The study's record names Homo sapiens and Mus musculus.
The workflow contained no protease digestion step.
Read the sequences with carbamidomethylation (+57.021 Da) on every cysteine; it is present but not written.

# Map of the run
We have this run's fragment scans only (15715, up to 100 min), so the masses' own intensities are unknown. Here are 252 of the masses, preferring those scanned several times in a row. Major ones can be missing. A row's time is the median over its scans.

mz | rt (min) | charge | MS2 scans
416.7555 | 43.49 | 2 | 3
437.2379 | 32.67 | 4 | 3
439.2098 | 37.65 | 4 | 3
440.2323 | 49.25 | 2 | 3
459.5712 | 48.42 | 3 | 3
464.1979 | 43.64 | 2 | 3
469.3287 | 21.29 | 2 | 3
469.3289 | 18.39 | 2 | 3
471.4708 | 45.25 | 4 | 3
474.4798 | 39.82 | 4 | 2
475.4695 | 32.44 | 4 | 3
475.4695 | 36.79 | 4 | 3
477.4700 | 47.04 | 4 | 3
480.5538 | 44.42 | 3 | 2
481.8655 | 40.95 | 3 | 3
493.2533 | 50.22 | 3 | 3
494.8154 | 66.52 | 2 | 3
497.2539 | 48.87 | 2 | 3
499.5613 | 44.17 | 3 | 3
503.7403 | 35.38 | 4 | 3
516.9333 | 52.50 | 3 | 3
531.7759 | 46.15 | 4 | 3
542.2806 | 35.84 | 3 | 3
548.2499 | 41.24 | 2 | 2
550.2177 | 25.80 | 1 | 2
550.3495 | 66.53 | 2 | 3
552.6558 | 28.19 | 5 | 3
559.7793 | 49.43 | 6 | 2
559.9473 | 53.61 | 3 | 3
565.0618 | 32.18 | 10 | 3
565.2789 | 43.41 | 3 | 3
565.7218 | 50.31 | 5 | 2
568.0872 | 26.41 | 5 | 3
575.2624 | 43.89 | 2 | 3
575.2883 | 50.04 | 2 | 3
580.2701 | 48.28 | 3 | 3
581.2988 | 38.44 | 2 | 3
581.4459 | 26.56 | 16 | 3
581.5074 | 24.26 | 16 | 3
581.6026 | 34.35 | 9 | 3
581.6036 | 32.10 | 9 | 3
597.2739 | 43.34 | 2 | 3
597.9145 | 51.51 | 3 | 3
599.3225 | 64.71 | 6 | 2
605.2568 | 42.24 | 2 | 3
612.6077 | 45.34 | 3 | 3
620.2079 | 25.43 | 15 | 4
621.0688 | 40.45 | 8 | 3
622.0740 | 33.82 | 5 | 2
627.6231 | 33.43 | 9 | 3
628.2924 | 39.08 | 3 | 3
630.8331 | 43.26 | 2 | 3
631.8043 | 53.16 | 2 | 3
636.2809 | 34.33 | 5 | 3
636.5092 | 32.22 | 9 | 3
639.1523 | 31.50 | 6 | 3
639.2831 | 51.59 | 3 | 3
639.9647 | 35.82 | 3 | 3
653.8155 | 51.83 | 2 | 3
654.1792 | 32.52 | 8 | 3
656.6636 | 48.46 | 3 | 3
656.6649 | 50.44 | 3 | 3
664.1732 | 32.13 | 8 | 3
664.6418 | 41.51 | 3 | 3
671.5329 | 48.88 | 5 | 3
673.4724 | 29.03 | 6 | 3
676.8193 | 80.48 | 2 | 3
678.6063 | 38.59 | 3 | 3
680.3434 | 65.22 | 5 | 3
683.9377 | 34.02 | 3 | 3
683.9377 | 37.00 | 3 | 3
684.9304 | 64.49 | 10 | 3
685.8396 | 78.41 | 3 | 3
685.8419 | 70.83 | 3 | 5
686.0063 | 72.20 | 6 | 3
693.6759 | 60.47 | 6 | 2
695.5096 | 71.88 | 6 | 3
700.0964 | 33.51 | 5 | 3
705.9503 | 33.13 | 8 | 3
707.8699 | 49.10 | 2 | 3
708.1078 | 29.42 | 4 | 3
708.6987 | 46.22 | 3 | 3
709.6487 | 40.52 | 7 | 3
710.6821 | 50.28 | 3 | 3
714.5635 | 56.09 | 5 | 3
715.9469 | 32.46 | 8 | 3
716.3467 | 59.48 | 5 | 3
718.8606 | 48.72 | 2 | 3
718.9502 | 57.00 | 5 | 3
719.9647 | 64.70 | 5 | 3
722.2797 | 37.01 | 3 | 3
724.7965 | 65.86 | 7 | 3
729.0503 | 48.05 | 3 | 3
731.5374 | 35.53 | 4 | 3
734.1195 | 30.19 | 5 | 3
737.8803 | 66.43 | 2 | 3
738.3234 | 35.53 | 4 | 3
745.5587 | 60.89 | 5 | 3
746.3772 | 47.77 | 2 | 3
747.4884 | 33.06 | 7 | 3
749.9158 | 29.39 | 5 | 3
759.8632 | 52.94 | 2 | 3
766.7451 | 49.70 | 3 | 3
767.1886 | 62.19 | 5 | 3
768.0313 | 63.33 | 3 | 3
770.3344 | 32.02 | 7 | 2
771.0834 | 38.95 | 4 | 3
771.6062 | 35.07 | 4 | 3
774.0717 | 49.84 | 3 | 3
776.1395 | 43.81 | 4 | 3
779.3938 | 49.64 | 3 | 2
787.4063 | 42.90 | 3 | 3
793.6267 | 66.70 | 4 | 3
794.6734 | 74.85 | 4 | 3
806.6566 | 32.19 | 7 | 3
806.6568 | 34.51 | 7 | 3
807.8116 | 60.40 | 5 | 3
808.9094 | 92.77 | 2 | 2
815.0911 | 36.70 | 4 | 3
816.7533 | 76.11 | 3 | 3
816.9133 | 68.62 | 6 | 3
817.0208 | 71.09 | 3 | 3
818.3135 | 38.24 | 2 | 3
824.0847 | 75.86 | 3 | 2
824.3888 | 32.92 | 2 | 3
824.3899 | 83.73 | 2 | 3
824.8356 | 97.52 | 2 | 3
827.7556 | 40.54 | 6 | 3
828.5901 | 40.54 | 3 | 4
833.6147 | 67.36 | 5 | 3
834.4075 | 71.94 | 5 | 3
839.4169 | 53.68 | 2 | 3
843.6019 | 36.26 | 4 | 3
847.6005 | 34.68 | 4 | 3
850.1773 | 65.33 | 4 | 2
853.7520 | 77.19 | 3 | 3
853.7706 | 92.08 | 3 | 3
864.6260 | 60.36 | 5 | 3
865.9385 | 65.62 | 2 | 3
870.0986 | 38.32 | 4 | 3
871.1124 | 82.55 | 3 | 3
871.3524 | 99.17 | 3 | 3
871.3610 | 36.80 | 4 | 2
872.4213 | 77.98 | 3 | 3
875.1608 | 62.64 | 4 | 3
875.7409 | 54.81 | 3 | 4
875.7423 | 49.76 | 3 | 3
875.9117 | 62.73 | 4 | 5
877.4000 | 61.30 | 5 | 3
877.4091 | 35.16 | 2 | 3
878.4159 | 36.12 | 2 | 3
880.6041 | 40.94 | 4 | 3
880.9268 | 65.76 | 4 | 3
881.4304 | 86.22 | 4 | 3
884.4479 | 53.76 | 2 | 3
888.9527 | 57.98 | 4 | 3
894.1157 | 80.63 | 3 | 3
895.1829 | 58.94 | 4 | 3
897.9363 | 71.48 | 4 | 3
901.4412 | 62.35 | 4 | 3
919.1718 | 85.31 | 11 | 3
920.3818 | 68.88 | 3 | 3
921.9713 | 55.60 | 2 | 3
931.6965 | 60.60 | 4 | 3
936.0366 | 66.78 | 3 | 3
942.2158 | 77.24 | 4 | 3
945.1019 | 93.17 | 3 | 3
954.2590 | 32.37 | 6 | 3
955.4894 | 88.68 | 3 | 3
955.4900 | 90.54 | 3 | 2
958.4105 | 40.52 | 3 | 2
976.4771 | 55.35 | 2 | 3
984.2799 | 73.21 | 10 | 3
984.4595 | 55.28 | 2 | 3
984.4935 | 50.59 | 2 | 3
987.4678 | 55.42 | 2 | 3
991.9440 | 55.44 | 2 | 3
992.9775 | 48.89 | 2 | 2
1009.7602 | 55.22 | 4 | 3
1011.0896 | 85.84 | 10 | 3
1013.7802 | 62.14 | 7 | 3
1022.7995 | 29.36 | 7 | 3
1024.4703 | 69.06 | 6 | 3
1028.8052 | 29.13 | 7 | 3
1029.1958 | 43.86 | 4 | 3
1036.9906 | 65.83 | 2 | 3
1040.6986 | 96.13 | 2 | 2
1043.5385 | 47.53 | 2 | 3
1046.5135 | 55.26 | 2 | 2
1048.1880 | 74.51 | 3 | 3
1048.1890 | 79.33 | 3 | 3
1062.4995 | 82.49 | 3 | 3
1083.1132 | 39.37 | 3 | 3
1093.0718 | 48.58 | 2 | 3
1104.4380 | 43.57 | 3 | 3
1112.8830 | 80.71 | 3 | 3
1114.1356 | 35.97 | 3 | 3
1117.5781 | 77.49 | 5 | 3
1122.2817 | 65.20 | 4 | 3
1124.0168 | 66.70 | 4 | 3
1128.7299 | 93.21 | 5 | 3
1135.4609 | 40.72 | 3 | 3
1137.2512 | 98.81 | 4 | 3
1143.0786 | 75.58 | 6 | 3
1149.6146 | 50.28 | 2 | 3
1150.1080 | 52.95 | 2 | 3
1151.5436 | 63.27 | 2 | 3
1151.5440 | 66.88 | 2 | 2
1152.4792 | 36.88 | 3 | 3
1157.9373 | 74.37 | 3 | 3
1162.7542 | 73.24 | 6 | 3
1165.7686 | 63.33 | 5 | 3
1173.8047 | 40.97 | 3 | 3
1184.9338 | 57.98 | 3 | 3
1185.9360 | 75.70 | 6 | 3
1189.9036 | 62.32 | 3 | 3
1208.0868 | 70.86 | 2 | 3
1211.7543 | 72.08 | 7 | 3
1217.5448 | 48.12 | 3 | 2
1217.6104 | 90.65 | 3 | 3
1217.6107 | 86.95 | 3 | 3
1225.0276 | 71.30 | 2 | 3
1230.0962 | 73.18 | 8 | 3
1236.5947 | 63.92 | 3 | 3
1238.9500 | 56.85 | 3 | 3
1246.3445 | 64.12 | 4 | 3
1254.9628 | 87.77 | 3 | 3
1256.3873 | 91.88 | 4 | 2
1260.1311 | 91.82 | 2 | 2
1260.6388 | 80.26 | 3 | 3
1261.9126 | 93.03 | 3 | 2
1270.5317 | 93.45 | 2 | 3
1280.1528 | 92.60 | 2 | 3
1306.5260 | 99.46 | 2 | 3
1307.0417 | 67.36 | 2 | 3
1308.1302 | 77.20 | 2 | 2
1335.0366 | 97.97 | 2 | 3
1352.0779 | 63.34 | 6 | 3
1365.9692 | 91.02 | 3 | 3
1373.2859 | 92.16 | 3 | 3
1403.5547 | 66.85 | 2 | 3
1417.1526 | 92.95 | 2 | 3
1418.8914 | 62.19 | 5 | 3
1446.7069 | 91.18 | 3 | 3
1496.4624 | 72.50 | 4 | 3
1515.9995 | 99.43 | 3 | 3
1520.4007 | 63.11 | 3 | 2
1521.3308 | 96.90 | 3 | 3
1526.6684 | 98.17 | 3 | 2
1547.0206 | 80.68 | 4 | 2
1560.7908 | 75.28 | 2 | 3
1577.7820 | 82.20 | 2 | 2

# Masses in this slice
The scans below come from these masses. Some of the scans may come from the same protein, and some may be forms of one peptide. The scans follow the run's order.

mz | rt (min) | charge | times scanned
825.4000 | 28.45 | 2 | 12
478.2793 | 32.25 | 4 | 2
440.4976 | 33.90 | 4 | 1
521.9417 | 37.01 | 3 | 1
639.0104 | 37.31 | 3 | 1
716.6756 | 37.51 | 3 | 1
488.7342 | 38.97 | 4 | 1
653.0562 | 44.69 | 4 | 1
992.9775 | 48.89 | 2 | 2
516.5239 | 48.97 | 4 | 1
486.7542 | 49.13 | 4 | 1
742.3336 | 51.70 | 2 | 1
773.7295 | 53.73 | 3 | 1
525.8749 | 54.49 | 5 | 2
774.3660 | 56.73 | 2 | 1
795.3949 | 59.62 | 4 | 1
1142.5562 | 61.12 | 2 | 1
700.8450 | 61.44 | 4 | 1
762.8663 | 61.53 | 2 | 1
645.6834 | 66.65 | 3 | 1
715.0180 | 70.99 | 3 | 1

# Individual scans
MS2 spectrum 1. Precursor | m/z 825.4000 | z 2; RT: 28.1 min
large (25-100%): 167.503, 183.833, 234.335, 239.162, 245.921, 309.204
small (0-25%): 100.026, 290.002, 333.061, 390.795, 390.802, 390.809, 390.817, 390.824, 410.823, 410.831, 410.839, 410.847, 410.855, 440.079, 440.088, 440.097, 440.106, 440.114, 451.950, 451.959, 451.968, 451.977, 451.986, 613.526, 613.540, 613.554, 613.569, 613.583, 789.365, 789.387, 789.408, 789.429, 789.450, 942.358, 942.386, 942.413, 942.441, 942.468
First choice: none found

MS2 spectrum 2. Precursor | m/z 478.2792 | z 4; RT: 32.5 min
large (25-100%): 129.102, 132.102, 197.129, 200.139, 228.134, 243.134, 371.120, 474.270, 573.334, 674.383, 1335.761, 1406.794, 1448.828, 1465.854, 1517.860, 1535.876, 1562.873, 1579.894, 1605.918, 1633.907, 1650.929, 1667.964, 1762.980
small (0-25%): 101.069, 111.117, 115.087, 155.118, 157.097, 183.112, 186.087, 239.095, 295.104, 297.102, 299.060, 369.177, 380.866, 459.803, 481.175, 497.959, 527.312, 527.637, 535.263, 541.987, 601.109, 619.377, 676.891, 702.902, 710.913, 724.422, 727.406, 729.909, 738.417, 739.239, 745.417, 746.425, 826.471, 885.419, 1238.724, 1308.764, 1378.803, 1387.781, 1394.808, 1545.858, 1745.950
First choice: NIDKAKNLRAKAAANAQL - 0.90
Protein: Urocortin-3 (Ucn3, Q924A4, Mus musculus)
Annotation:
101.069 → imm(Q)
132.102 → y1
200.139 → a2
228.134 → b2
243.134 → y2-NH3
527.312 → b9(2+)
724.422 → b14-H2O(2+)
1394.808 → b13
1448.828 → b14-NH3
1465.854 → b14
1562.873 → b15-NH3
1579.894 → b15
1633.907 → b16-NH3
1650.929 → b16

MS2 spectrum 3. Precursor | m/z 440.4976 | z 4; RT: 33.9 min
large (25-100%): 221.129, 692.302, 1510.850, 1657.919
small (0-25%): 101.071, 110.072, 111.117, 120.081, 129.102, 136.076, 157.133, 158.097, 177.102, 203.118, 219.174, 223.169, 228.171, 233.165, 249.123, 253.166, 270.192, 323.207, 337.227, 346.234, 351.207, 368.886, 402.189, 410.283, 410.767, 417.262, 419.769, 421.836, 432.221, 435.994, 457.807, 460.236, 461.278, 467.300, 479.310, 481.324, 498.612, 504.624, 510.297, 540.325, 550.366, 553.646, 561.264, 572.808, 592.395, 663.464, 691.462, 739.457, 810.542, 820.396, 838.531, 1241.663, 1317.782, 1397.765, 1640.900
First choice: TFLRPPKVKMEQRE - 0.99
Protein: DnaJ homolog subfamily C member 8 (Dnajc8, Q6NZB0, Mus musculus)
Annotation:
101.071 → imm(Q)
120.081 → imm(F)
221.129 → a2
228.171 → int(KV)
249.123 → b2
270.192 → int(LR)
323.207 → int(PPK)
402.189 → y6-NH3(2+)
417.262 → int(FLR)
432.221 → y3
435.994 → precursor-H2O(4+)
460.236 → y7(2+)
479.310 → int(RPPK)
550.366 → int(PPKVK)
561.264 → y4
572.808 → y9(2+)
692.302 → y5
820.396 → y6
1241.663 → y10
1397.765 → y11
1510.850 → y12
1640.900 → y13-NH3
1657.919 → y13

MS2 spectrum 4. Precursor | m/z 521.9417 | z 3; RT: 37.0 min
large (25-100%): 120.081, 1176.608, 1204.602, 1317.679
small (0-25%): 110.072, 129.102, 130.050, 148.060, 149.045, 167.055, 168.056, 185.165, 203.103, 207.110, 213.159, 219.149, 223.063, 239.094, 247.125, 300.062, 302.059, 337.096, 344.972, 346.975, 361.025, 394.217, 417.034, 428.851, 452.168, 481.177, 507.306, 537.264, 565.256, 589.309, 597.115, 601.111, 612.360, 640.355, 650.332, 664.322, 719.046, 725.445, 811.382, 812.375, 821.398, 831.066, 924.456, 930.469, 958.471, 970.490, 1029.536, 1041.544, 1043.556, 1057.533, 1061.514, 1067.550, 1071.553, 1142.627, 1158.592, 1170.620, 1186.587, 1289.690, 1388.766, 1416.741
First choice: FVKQHLCGPHLVE - 0.99
Protein: Insulin-1 (Ins1, P01325, Mus musculus)
Annotation:
110.072 → imm(H)
120.081 → imm(F)
130.050 → y1-H2O
148.060 → y1
185.165 → int(LV-CO)
213.159 → int(LV)
219.149 → a2
247.125 → y2
394.217 → int(KQH)
452.168 → int(CGPH)
507.306 → int(KQHL)
612.360 → a5
640.355 → b5
650.332 → b11-H2O(2+)
811.382 → y7
924.456 → y8
970.490 → b8
1061.514 → y9
1067.550 → b9
1176.608 → a10
1186.587 → b10-H2O
1204.602 → b10
1289.690 → a11
1317.679 → b11
1388.766 → a12
1416.741 → b12

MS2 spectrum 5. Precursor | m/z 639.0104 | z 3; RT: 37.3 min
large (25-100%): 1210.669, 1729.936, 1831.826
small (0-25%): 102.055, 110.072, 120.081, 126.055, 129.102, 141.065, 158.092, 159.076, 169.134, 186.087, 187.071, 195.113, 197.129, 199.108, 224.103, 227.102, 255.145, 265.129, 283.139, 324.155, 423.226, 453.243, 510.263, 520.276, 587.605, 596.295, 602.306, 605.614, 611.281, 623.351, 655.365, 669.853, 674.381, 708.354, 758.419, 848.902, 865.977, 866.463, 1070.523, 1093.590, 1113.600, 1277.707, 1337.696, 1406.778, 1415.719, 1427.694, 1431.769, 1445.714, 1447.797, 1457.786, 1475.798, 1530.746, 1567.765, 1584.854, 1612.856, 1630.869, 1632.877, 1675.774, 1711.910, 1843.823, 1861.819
First choice: NAPPEPVPPPRAAPAPTHV - 0.90
Protein: Neurosecretory protein VGF (Vgf, Q0VGU4, Mus musculus)
Annotation:
102.055 → imm(E)
110.072 → imm(H)
158.092 → a2
169.134 → int(PV-CO)
186.087 → b2
195.113 → int(PP)
197.129 → int(PV)
199.108 → int(PT)
227.102 → int(PE)
255.145 → y2
265.129 → b3-H2O
283.139 → b3
324.155 → int(PPE)
453.243 → y4
520.276 → int(PPEPV)
655.365 → y13(2+)
1113.600 → y11
1210.669 → y12
1406.778 → y14
1632.877 → y16
1711.910 → y17-H2O
1729.936 → y17

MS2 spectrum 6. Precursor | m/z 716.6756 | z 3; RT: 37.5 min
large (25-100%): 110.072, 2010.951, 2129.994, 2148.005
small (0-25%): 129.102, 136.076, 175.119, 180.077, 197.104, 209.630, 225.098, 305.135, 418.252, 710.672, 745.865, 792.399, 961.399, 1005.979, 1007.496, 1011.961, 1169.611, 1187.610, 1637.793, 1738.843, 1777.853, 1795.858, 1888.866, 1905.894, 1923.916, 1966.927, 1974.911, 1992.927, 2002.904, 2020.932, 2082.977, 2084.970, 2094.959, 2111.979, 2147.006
First choice: HSQGTFTSDYSKYLDSRR - 0.99
Protein: Pro-glucagon (Gcg, P55095, Mus musculus)
Annotation:
110.072 → imm(H)
136.076 → imm(Y)
175.119 → y1
197.104 → a2
209.630 → y3(2+)
225.098 → b2
418.252 → y3
710.672 → precursor-H2O(3+)
745.865 → y12(2+)
792.399 → y6-NH3
961.399 → b9
1005.979 → y17(2+)
1169.611 → y9-H2O
1187.610 → y9
1637.793 → y13
1738.843 → y14
1777.853 → y15-H2O
1795.858 → y15
1905.894 → y16-H2O
1923.916 → y16
1992.927 → y17-H2O
2010.951 → y17
2148.005 → precursor

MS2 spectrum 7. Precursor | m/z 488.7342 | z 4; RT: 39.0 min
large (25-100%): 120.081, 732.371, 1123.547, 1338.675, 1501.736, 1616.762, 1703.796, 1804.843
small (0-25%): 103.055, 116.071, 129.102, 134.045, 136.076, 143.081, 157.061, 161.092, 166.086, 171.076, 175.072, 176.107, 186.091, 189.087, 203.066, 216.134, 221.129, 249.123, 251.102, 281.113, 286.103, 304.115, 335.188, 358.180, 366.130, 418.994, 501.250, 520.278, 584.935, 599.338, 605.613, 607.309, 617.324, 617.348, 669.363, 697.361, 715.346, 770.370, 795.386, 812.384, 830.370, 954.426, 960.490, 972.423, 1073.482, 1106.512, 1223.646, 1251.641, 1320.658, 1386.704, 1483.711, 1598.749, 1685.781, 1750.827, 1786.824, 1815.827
First choice: FTSDYSKYLDSRRAQD - 0.99
Protein: Pro-glucagon (Gcg, P55095, Mus musculus)
Annotation:
120.081 → imm(F)
134.045 → y1
136.076 → imm(Y)
161.092 → int(TS-CO)
171.076 → int(TS-H2O)
175.072 → int(SD-CO)
189.087 → int(TS)
203.066 → int(SD)
216.134 → int(SK)
221.129 → a2
249.123 → b2
251.102 → int(YS)
286.103 → int(TSD-H2O)
304.115 → int(TSD)
358.180 → y6-NH3(2+)
366.130 → int(SDY)
501.250 → y12(3+)
520.278 → int(KYLD)
617.324 → y10-H2O(2+)
715.346 → y6-NH3
732.371 → y6
830.370 → y7-NH3
960.490 → y8
1106.512 → y9-NH3
1123.547 → y9
1251.641 → y10
1320.658 → y11-H2O
1338.675 → y11
1501.736 → y12
1598.749 → y13-H2O
1616.762 → y13
1685.781 → y14-H2O
1703.796 → y14
1786.824 → y15-H2O
1804.843 → y15

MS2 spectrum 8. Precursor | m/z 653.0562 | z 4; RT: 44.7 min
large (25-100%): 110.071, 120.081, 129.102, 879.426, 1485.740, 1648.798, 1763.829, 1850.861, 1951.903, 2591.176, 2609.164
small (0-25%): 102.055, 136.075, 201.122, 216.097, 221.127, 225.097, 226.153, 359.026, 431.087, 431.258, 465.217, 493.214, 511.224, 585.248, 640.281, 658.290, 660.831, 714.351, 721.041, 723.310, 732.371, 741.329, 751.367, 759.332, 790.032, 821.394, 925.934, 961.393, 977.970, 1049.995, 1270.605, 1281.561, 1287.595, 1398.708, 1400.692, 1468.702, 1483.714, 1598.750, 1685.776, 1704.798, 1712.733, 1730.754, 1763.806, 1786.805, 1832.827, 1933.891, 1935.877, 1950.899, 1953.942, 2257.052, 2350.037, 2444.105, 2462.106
Relative to scan 6, this peptide measures about 461.19 Da heavier. The peaks in common include scan 6's b2 and b9. Shifted by that mass: scan 6's y9 to 1648.798 (y13 here), y15 to 2257.052 (y19 here).
First choice: HSQGTFTSDYSKYLDSRRAQDF - 0.99
Protein: Pro-glucagon (Gcg, P55095, Mus musculus)
Annotation:
110.071 → imm(H)
120.081 → imm(F)
136.075 → imm(Y)
216.097 → int(SQ)
225.097 → b2
493.214 → b5-H2O
511.224 → b5
640.281 → b6-H2O
658.290 → b6
741.329 → b7-H2O
759.332 → b7
925.934 → y15(2+)
961.393 → b9
1049.995 → y17(2+)
1270.605 → y10
1398.708 → y11
1468.702 → y12-NH3
1485.740 → y12
1648.798 → y13
1712.733 → b15-H2O
1730.754 → b15
1763.829 → y14
1832.827 → y15-H2O
1850.861 → y15
1933.891 → y16-H2O
1951.903 → y16
2257.052 → y19
2444.105 → b21

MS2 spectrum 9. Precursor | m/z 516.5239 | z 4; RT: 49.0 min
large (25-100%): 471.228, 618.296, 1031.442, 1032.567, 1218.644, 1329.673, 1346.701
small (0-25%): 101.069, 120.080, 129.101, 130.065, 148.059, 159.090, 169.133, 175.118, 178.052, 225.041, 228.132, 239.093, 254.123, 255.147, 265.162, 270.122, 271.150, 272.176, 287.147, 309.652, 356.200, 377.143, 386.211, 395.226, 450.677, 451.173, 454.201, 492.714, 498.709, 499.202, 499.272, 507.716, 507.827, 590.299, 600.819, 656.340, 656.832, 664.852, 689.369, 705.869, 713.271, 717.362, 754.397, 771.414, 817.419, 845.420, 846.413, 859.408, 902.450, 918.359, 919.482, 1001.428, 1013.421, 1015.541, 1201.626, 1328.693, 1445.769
First choice: RAQDFVQWLMNTKRNR - 0.99
Protein: Pro-glucagon (Gcg, P55095, Mus musculus)
Annotation:
101.069 → imm(Q)
120.080 → imm(F)
159.090 → imm(W)
175.118 → y1
228.132 → int(VQ)
271.150 → y2-H2O
309.652 → b5(2+)
356.200 → b3
386.211 → y6-NH3(2+)
454.201 → b4-NH3
471.228 → b4
590.299 → a5
600.819 → y9-H2O(2+)
618.296 → b5
664.852 → y10-H2O(2+)
689.369 → a6
717.362 → b6
771.414 → y6-NH3
845.420 → b7
902.450 → y7-NH3
919.482 → y7
1015.541 → y8-NH3
1032.567 → y8
1201.626 → y9-NH3
1218.644 → y9
1328.693 → y10-H2O
1329.673 → y10-NH3
1346.701 → y10
1445.769 → y11

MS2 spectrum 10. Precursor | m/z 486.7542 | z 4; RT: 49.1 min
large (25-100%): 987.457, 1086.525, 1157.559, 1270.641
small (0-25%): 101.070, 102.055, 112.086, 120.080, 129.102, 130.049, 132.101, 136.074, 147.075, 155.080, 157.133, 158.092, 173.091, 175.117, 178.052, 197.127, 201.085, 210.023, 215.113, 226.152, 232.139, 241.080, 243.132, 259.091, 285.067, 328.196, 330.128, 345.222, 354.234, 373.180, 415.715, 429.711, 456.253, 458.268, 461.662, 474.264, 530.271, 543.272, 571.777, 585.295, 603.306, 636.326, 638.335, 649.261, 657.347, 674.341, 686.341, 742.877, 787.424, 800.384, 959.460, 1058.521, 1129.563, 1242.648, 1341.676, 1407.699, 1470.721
First choice: GRRDFPEEVAIAEELGR - 0.99
Protein: Pro-glucagon (Gcg, P55095, Mus musculus)
Annotation:
102.055 → imm(E)
112.086 → imm(R-NH3)
120.080 → imm(F)
158.092 → y1-NH3
173.091 → int(AE-CO)
175.117 → y1
201.085 → int(AE)
215.113 → y2-NH3
232.139 → y2
241.080 → int(EE-H2O)
243.132 → b4(2+)
259.091 → int(EE)
328.196 → y3-NH3
330.128 → int(AEE)
345.222 → y3
429.711 → b7(2+)
456.253 → y4-H2O
474.264 → y4
585.295 → y5-H2O
603.306 → y5
674.341 → y6
787.424 → y7
800.384 → b14(2+)
959.460 → a8
987.457 → b8
1086.525 → b9
1129.563 → a10
1157.559 → b10
1242.648 → a11
1270.641 → b11
1341.676 → b12
1470.721 → b13

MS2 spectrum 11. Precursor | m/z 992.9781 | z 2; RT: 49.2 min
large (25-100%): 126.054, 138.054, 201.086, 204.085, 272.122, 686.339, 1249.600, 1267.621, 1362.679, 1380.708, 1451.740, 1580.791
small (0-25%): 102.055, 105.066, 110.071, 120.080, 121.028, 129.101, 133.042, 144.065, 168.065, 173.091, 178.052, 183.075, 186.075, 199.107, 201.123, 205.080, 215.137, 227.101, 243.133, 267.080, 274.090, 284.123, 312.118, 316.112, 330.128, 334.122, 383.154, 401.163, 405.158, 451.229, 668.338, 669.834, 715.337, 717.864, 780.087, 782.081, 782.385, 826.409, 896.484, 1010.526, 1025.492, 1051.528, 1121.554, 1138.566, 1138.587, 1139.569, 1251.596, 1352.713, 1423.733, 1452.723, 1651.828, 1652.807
First choice: ELSAERPLNEQIAEAEAD - 0.99
Protein: Secretogranin-3 (Scg3, P47867, Mus musculus)
Annotation:
102.055 → a1
173.091 → int(AE-CO)
183.075 → int(AE-H2O)
201.086 → int(AE)
201.123 → int(LS)
205.080 → y2
215.137 → a2
243.133 → b2
272.122 → int(AEA)
312.118 → int(EAE-H2O)
316.112 → y3-H2O
330.128 → int(EAE)
334.122 → y3
401.163 → int(AEAE)
405.158 → y4
668.338 → b6-H2O
686.339 → b6
717.864 → b13-NH3(2+)
782.385 → b14-NH3(2+)
826.409 → b15(2+)
896.484 → b8
1010.526 → b9
1121.554 → b10-H2O
1139.569 → b10
1249.600 → b11-H2O
1267.621 → b11
1352.713 → a12
1362.679 → b12-H2O
1380.708 → b12
1451.740 → b13
1580.791 → b14
1651.828 → b15

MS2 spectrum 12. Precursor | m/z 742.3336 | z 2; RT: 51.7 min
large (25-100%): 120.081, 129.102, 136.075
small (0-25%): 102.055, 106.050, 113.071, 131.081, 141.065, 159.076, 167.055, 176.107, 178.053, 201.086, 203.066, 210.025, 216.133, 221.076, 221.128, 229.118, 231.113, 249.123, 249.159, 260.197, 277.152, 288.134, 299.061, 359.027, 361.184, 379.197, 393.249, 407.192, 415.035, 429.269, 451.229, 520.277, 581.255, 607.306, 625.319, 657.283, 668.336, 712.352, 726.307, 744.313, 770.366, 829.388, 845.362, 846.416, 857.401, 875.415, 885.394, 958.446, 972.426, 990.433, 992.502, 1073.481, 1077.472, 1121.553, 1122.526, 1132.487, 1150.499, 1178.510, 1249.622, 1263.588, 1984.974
First choice: GTFTSDYSKYLDS - 0.99
Protein: Pro-glucagon (Gcg, P55095, Mus musculus)
Annotation:
106.050 → y1
120.081 → imm(F)
131.081 → a2
136.075 → imm(Y)
141.065 → b2-H2O
159.076 → b2
203.066 → y2-H2O
216.133 → int(SK)
221.076 → y2
221.128 → int(TF-CO)
229.118 → int(LD)
231.113 → int(TF-H2O)
249.123 → int(TF)
249.159 → int(YL-CO)
277.152 → int(YL)
288.134 → b3-H2O
379.197 → a4
407.192 → b4
520.277 → int(KYLD)
581.255 → y10-NH3(2+)
607.306 → y5-H2O
625.319 → y5
712.352 → y6
857.401 → y7-H2O
875.415 → y7
972.426 → y8-H2O
990.433 → y8
1077.472 → y9
1132.487 → b10-H2O
1150.499 → b10
1178.510 → y10
1263.588 → b11

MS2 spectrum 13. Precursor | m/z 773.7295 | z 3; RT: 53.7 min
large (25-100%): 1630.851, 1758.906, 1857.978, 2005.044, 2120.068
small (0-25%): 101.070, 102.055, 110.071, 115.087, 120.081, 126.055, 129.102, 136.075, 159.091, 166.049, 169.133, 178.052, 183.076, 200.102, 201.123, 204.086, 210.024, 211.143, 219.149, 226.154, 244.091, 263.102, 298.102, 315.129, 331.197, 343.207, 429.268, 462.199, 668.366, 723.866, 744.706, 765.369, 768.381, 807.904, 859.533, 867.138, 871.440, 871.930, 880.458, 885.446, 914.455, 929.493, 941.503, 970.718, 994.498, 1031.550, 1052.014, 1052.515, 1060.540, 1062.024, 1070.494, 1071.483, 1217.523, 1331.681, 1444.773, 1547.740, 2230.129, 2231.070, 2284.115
First choice: AQDFVQWLMNTKRNRNNIA - 0.90
Protein: Pro-glucagon (Gcg, P55095, Mus musculus)
Annotation:
101.070 → imm(Q)
120.081 → imm(F)
159.091 → imm(W)
183.076 → b2-NH3
200.102 → b2
244.091 → int(QD)
263.102 → int(DF)
298.102 → b3-NH3
315.129 → b3
462.199 → b4
871.440 → y14-NH3(2+)
929.493 → y15(2+)
1060.540 → y17(2+)
1331.681 → y11
1444.773 → y12
1630.851 → y13
1758.906 → y14
1857.978 → y15
2005.044 → y16
2120.068 → y17
2230.129 → b18

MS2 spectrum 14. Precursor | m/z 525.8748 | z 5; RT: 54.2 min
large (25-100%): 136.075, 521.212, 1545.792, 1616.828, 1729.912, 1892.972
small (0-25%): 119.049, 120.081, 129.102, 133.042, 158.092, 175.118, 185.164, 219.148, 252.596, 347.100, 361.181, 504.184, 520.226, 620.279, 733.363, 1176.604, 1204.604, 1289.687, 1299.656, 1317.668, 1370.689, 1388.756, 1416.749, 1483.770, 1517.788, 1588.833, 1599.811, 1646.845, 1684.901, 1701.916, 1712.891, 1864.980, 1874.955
First choice: FVKQHLCGPHLVEALYLVCGER - 0.99
Protein: Insulin-1 (Ins1, P01325, Mus musculus)
Annotation:
120.081 → imm(F)
133.042 → imm(C(cam))
136.075 → imm(Y)
158.092 → y1-NH3
175.118 → y1
219.148 → a2
252.596 → y4-NH3(2+)
347.100 → int(CGE)
361.181 → y3
504.184 → y4-NH3
521.212 → y4
620.279 → y5
733.363 → y6
1176.604 → a10
1204.604 → b10
1388.756 → a12
1416.749 → b12
1517.788 → a13
1545.792 → b13
1588.833 → a14
1599.811 → b14-NH3
1616.828 → b14
1701.916 → a15
1729.912 → b15
1864.980 → a16
1874.955 → b16-H2O
1892.972 → b16

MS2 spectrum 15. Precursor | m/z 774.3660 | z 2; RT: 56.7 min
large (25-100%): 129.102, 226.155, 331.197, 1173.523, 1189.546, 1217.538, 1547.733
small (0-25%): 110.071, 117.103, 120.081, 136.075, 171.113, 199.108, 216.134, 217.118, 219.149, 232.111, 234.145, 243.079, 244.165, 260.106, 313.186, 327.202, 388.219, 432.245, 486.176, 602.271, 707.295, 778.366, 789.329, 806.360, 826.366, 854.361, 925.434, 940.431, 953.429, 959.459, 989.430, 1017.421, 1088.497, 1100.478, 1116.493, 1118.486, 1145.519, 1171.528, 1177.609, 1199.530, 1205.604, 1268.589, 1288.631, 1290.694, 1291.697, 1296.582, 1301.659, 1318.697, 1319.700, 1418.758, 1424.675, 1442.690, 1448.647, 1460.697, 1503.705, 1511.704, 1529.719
First choice: VCGERGFFYTPKS - 0.99
Protein: Insulin-1 (Ins1, P01325, Mus musculus)
Annotation:
120.081 → imm(F)
136.075 → imm(Y)
216.134 → y2-H2O
217.118 → y2-NH3
232.111 → a2
234.145 → y2
260.106 → b2
313.186 → y3-H2O
327.202 → int(TPK)
331.197 → y3
432.245 → y4
602.271 → b5
778.366 → a7
789.329 → b7-NH3
806.360 → b7
925.434 → a8
953.429 → b8
1088.497 → a9
1116.493 → b9
1189.546 → a10
1199.530 → b10-H2O
1217.538 → b10
1288.631 → y11
1296.582 → b11-H2O
1424.675 → b12-H2O
1442.690 → b12
1547.733 → precursor

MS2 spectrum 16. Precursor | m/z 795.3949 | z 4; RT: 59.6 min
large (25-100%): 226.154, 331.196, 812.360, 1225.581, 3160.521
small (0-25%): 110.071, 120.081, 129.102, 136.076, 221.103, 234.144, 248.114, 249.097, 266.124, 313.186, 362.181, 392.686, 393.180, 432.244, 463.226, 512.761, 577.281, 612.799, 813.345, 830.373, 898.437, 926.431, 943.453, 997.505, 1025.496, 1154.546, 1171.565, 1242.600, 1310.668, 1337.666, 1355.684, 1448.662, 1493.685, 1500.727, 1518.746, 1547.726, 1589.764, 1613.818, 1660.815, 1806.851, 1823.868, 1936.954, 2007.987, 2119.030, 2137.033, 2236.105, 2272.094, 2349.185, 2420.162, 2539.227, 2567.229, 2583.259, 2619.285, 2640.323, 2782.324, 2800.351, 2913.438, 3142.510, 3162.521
First choice: none found

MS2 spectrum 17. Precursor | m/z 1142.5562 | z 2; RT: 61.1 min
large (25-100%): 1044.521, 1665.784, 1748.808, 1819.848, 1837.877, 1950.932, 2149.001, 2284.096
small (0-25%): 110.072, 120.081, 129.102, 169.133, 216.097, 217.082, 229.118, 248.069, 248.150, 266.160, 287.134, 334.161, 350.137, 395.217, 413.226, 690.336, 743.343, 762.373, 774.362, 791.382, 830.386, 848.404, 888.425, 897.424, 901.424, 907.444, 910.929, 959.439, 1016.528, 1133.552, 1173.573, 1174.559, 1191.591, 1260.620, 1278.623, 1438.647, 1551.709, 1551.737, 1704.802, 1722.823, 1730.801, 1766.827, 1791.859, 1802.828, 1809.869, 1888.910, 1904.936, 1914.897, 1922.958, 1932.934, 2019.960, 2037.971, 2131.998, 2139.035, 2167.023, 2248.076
First choice: HKFYNTGPVFSCLNTALSEV - 0.98
Protein: Urocortin-3 (Ucn3, Q924A4, Mus musculus)
Annotation:
110.072 → imm(H)
120.081 → imm(F)
216.097 → int(NT)
217.082 → int(SE)
229.118 → y2-H2O
248.069 → int(SC)
248.150 → b2-H2O
266.160 → b2
287.134 → int(NTA)
334.161 → y3
395.217 → b3-H2O
413.226 → b3
690.336 → b5
774.362 → b6-NH3
791.382 → b6
830.386 → b7-H2O
848.404 → b7
910.929 → b16-NH3(2+)
1016.528 → a9
1044.521 → b9
1133.552 → precursor-H2O(2+)
1173.573 → b10-H2O
1174.559 → b10-NH3
1191.591 → b10
1260.620 → b11-H2O
1278.623 → b11
1438.647 → b12
1551.737 → b13
1665.784 → b14
1748.808 → b15-H2O
1766.827 → b15
1809.869 → a16
1819.848 → b16-H2O
1837.877 → b16
1922.958 → a17
1932.934 → b17-H2O
1950.932 → b17
2019.960 → b18-H2O
2037.971 → b18
2139.035 → a19
2149.001 → b19-H2O
2167.023 → b19
2284.096 → precursor

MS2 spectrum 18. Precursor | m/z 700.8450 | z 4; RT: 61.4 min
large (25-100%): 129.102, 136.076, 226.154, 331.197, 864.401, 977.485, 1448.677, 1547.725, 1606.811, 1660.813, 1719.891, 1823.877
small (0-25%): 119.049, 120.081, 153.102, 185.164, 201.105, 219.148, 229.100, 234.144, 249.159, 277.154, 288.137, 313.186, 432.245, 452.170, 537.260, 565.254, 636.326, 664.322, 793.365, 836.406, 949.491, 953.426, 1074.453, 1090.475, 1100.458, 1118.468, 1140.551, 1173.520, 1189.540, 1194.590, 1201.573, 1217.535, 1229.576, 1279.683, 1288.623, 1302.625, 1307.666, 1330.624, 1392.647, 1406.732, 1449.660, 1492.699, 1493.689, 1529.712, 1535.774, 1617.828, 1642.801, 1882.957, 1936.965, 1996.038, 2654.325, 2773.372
Compared with scan 15, the neutral mass is about 1252.63 Da heavier. The peaks in common include that scan's y2, y3, y4 and y11.
First choice: CGPHLVEALYLVCGERGFFYTPKS - 0.99
Protein: Insulin-1 (Ins1, P01325, Mus musculus)
Annotation:
120.081 → imm(F)
136.076 → imm(Y)
226.154 → int(PK)
234.144 → y2
249.159 → int(LY-CO)
277.154 → int(LY)
313.186 → y3-H2O
331.197 → y3
432.245 → y4
452.170 → b4
537.260 → a5
565.254 → b5
636.326 → a6
664.322 → b6
793.365 → b7
836.406 → a8
864.401 → b8
949.491 → a9
977.485 → b9
1140.551 → b10
1288.623 → y11
1529.712 → y13-H2O
1547.725 → y13
1642.801 → y14-H2O
1660.813 → y14
1823.877 → y15
1936.965 → y16

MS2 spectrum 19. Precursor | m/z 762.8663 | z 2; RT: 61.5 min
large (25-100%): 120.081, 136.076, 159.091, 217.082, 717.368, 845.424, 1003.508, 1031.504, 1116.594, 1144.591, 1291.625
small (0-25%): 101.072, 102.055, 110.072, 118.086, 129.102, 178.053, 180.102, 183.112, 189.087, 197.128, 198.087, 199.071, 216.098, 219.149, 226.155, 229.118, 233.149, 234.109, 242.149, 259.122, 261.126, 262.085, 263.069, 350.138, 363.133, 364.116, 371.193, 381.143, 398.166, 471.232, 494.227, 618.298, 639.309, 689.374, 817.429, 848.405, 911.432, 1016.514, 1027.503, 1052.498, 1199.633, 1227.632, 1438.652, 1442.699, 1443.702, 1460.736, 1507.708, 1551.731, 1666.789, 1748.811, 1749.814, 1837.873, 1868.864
Compared with scan 9, this peptide measures about 538.35 Da lighter. Recurring here: scan 9's b4, b5, b6 and b7. Moved by the same mass: scan 9's y7 to 381.143 (y3 here), y8 to 494.227 (y4 here).
First choice: RAQDFVQWLM[+15.9949]NT - 0.99
Protein: Pro-glucagon (Gcg, P55095, Mus musculus)
Annotation:
101.072 → imm(Q)
102.055 → y1-H2O
120.081 → imm(F)
159.091 → imm(W)
216.098 → y2-H2O
217.082 → y2-NH3
234.109 → y2
261.126 → int(LM[+15.9949])
262.085 → int(M[+15.9949]N)
363.133 → y3-H2O
364.116 → y3-NH3
381.143 → y3
471.232 → b4
494.227 → y4
618.298 → b5
689.374 → a6
717.368 → b6
817.429 → a7
845.424 → b7
1003.508 → a8
1031.504 → b8
1116.594 → a9
1144.591 → b9
1227.632 → b10-CH4SO
1291.625 → b10
Probable second peptide in the scan: HKFYNTGPVFSCLNTALSEV, 3+, precursor 762.04. Ions: y1 118.086, b7 848.405, b12 1438.652, b13 1551.731, b16 1837.873

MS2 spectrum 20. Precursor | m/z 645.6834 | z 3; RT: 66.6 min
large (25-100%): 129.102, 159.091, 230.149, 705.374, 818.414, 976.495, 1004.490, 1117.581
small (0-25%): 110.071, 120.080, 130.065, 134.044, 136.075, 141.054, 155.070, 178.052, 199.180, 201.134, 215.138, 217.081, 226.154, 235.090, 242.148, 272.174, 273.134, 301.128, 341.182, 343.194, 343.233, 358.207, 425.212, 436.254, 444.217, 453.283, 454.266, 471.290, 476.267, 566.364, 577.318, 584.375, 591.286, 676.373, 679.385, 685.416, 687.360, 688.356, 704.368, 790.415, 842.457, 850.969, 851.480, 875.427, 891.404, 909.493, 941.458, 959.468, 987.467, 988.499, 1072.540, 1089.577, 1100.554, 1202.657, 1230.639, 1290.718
First choice: ATRDFINWLIQTKITD - 0.99
Protein: Pro-glucagon (Gcg, P55095, Mus musculus)
Annotation:
120.080 → imm(F)
134.044 → y1
159.091 → imm(W)
215.138 → int(IT)
217.081 → y2-H2O
230.149 → int(TK)
235.090 → y2
242.148 → int(IQ)
273.134 → int(NW-CO)
301.128 → int(NW)
343.194 → int(IQT)
343.233 → int(TKI)
358.207 → int(QTK)
444.217 → b4
471.290 → int(IQTK)
476.267 → y4
577.318 → y5
591.286 → b5
676.373 → a6
687.360 → y6-H2O
688.356 → y6-NH3
704.368 → b6
705.374 → y6
790.415 → a7
818.414 → b7
842.457 → b14-NH3(2+)
850.969 → b14(2+)
976.495 → a8
987.467 → b8-NH3
1004.490 → b8
1089.577 → a9
1100.554 → b9-NH3
1117.581 → b9
1202.657 → a10
1230.639 → b10

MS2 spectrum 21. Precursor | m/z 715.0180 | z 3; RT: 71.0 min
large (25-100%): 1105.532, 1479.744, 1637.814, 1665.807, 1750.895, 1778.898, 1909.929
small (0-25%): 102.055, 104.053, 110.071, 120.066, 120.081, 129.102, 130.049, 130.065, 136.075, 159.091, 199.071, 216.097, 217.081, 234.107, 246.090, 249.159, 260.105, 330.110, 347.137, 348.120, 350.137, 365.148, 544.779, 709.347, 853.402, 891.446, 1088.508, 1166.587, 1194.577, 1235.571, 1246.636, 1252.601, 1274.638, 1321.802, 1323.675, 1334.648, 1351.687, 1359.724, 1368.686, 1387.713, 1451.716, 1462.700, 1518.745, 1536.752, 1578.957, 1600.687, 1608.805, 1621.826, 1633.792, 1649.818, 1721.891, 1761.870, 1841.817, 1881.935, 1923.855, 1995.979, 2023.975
First choice: YLDSRRAQDFVQWLMNT - 0.98
Protein: Pro-glucagon (Gcg, P55095, Mus musculus)
Annotation:
102.055 → y1-H2O
104.053 → imm(M)
120.066 → y1
120.081 → imm(F)
136.075 → imm(Y)
159.091 → imm(W)
216.097 → y2-H2O
217.081 → y2-NH3
234.107 → y2
246.090 → int(MN)
249.159 → a2
347.137 → y3-H2O
348.120 → y3-NH3
365.148 → y3
709.347 → precursor-NH3(3+)
891.446 → y7
1088.508 → b9-NH3
1105.532 → b9
1235.571 → b10-NH3
1252.601 → b10
1323.675 → a11
1334.648 → b11-NH3
1351.687 → b11
1462.700 → b12-NH3
1479.744 → b12
1637.814 → a13
1665.807 → b13
1750.895 → a14
1761.870 → b14-NH3
1778.898 → b14
1881.935 → a15
1909.929 → b15
1995.979 → a16
2023.975 → b16

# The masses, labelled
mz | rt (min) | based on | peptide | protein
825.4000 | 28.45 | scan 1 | not assigned | -
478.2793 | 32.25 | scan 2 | NIDKAKNLRAKAAANAQL | Ucn3
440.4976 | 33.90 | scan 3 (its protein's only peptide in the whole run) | TFLRPPKVKMEQRE | Dnajc8 (rests on one peptide)
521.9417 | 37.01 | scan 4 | FVKQHLCGPHLVE | Ins1
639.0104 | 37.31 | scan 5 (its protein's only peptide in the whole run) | NAPPEPVPPPRAAPAPTHV | Vgf (rests on one peptide)
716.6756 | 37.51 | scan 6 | HSQGTFTSDYSKYLDSRR | Gcg
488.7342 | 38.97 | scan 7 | FTSDYSKYLDSRRAQD | Gcg
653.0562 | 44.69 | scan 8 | HSQGTFTSDYSKYLDSRRAQDF | Gcg
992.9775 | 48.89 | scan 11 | ELSAERPLNEQIAEAEAD | Scg3
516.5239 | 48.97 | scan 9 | RAQDFVQWLMNTKRNR | Gcg
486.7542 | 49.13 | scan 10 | GRRDFPEEVAIAEELGR | Gcg
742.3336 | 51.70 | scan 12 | GTFTSDYSKYLDS | Gcg
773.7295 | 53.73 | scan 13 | AQDFVQWLMNTKRNRNNIA | Gcg
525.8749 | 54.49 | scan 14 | FVKQHLCGPHLVEALYLVCGER | Ins1
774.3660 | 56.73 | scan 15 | VCGERGFFYTPKS | Ins1
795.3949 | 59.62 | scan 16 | not assigned | -
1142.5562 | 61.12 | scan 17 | HKFYNTGPVFSCLNTALSEV | Ucn3
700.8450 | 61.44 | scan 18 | CGPHLVEALYLVCGERGFFYTPKS | Ins1
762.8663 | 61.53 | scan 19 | RAQDFVQWLM[+15.9949]NT | Gcg
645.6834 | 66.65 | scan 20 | ATRDFINWLIQTKITD | Gcg
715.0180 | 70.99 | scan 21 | YLDSRRAQDFVQWLMNT | Gcg

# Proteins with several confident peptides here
- Scans 2 and 17: 2 peptides of Urocortin-3 (Ucn3, Q924A4, Mus musculus). These scans cover residues 24-43 and 139-156 of its 164 residues.
- Scans 4, 14, 15 and 18: 4 peptides of Insulin-1 (Ins1, P01325, Mus musculus). These scans cover residues 25-54 of its 108 residues.
- Scans 6, 7, 8, 9, 10, 12, 13, 19, 20 and 21: 10 peptides of Pro-glucagon (Gcg, P55095, Mus musculus). These scans cover residues 53-89, 128-144 and 163-178 of its 180 residues.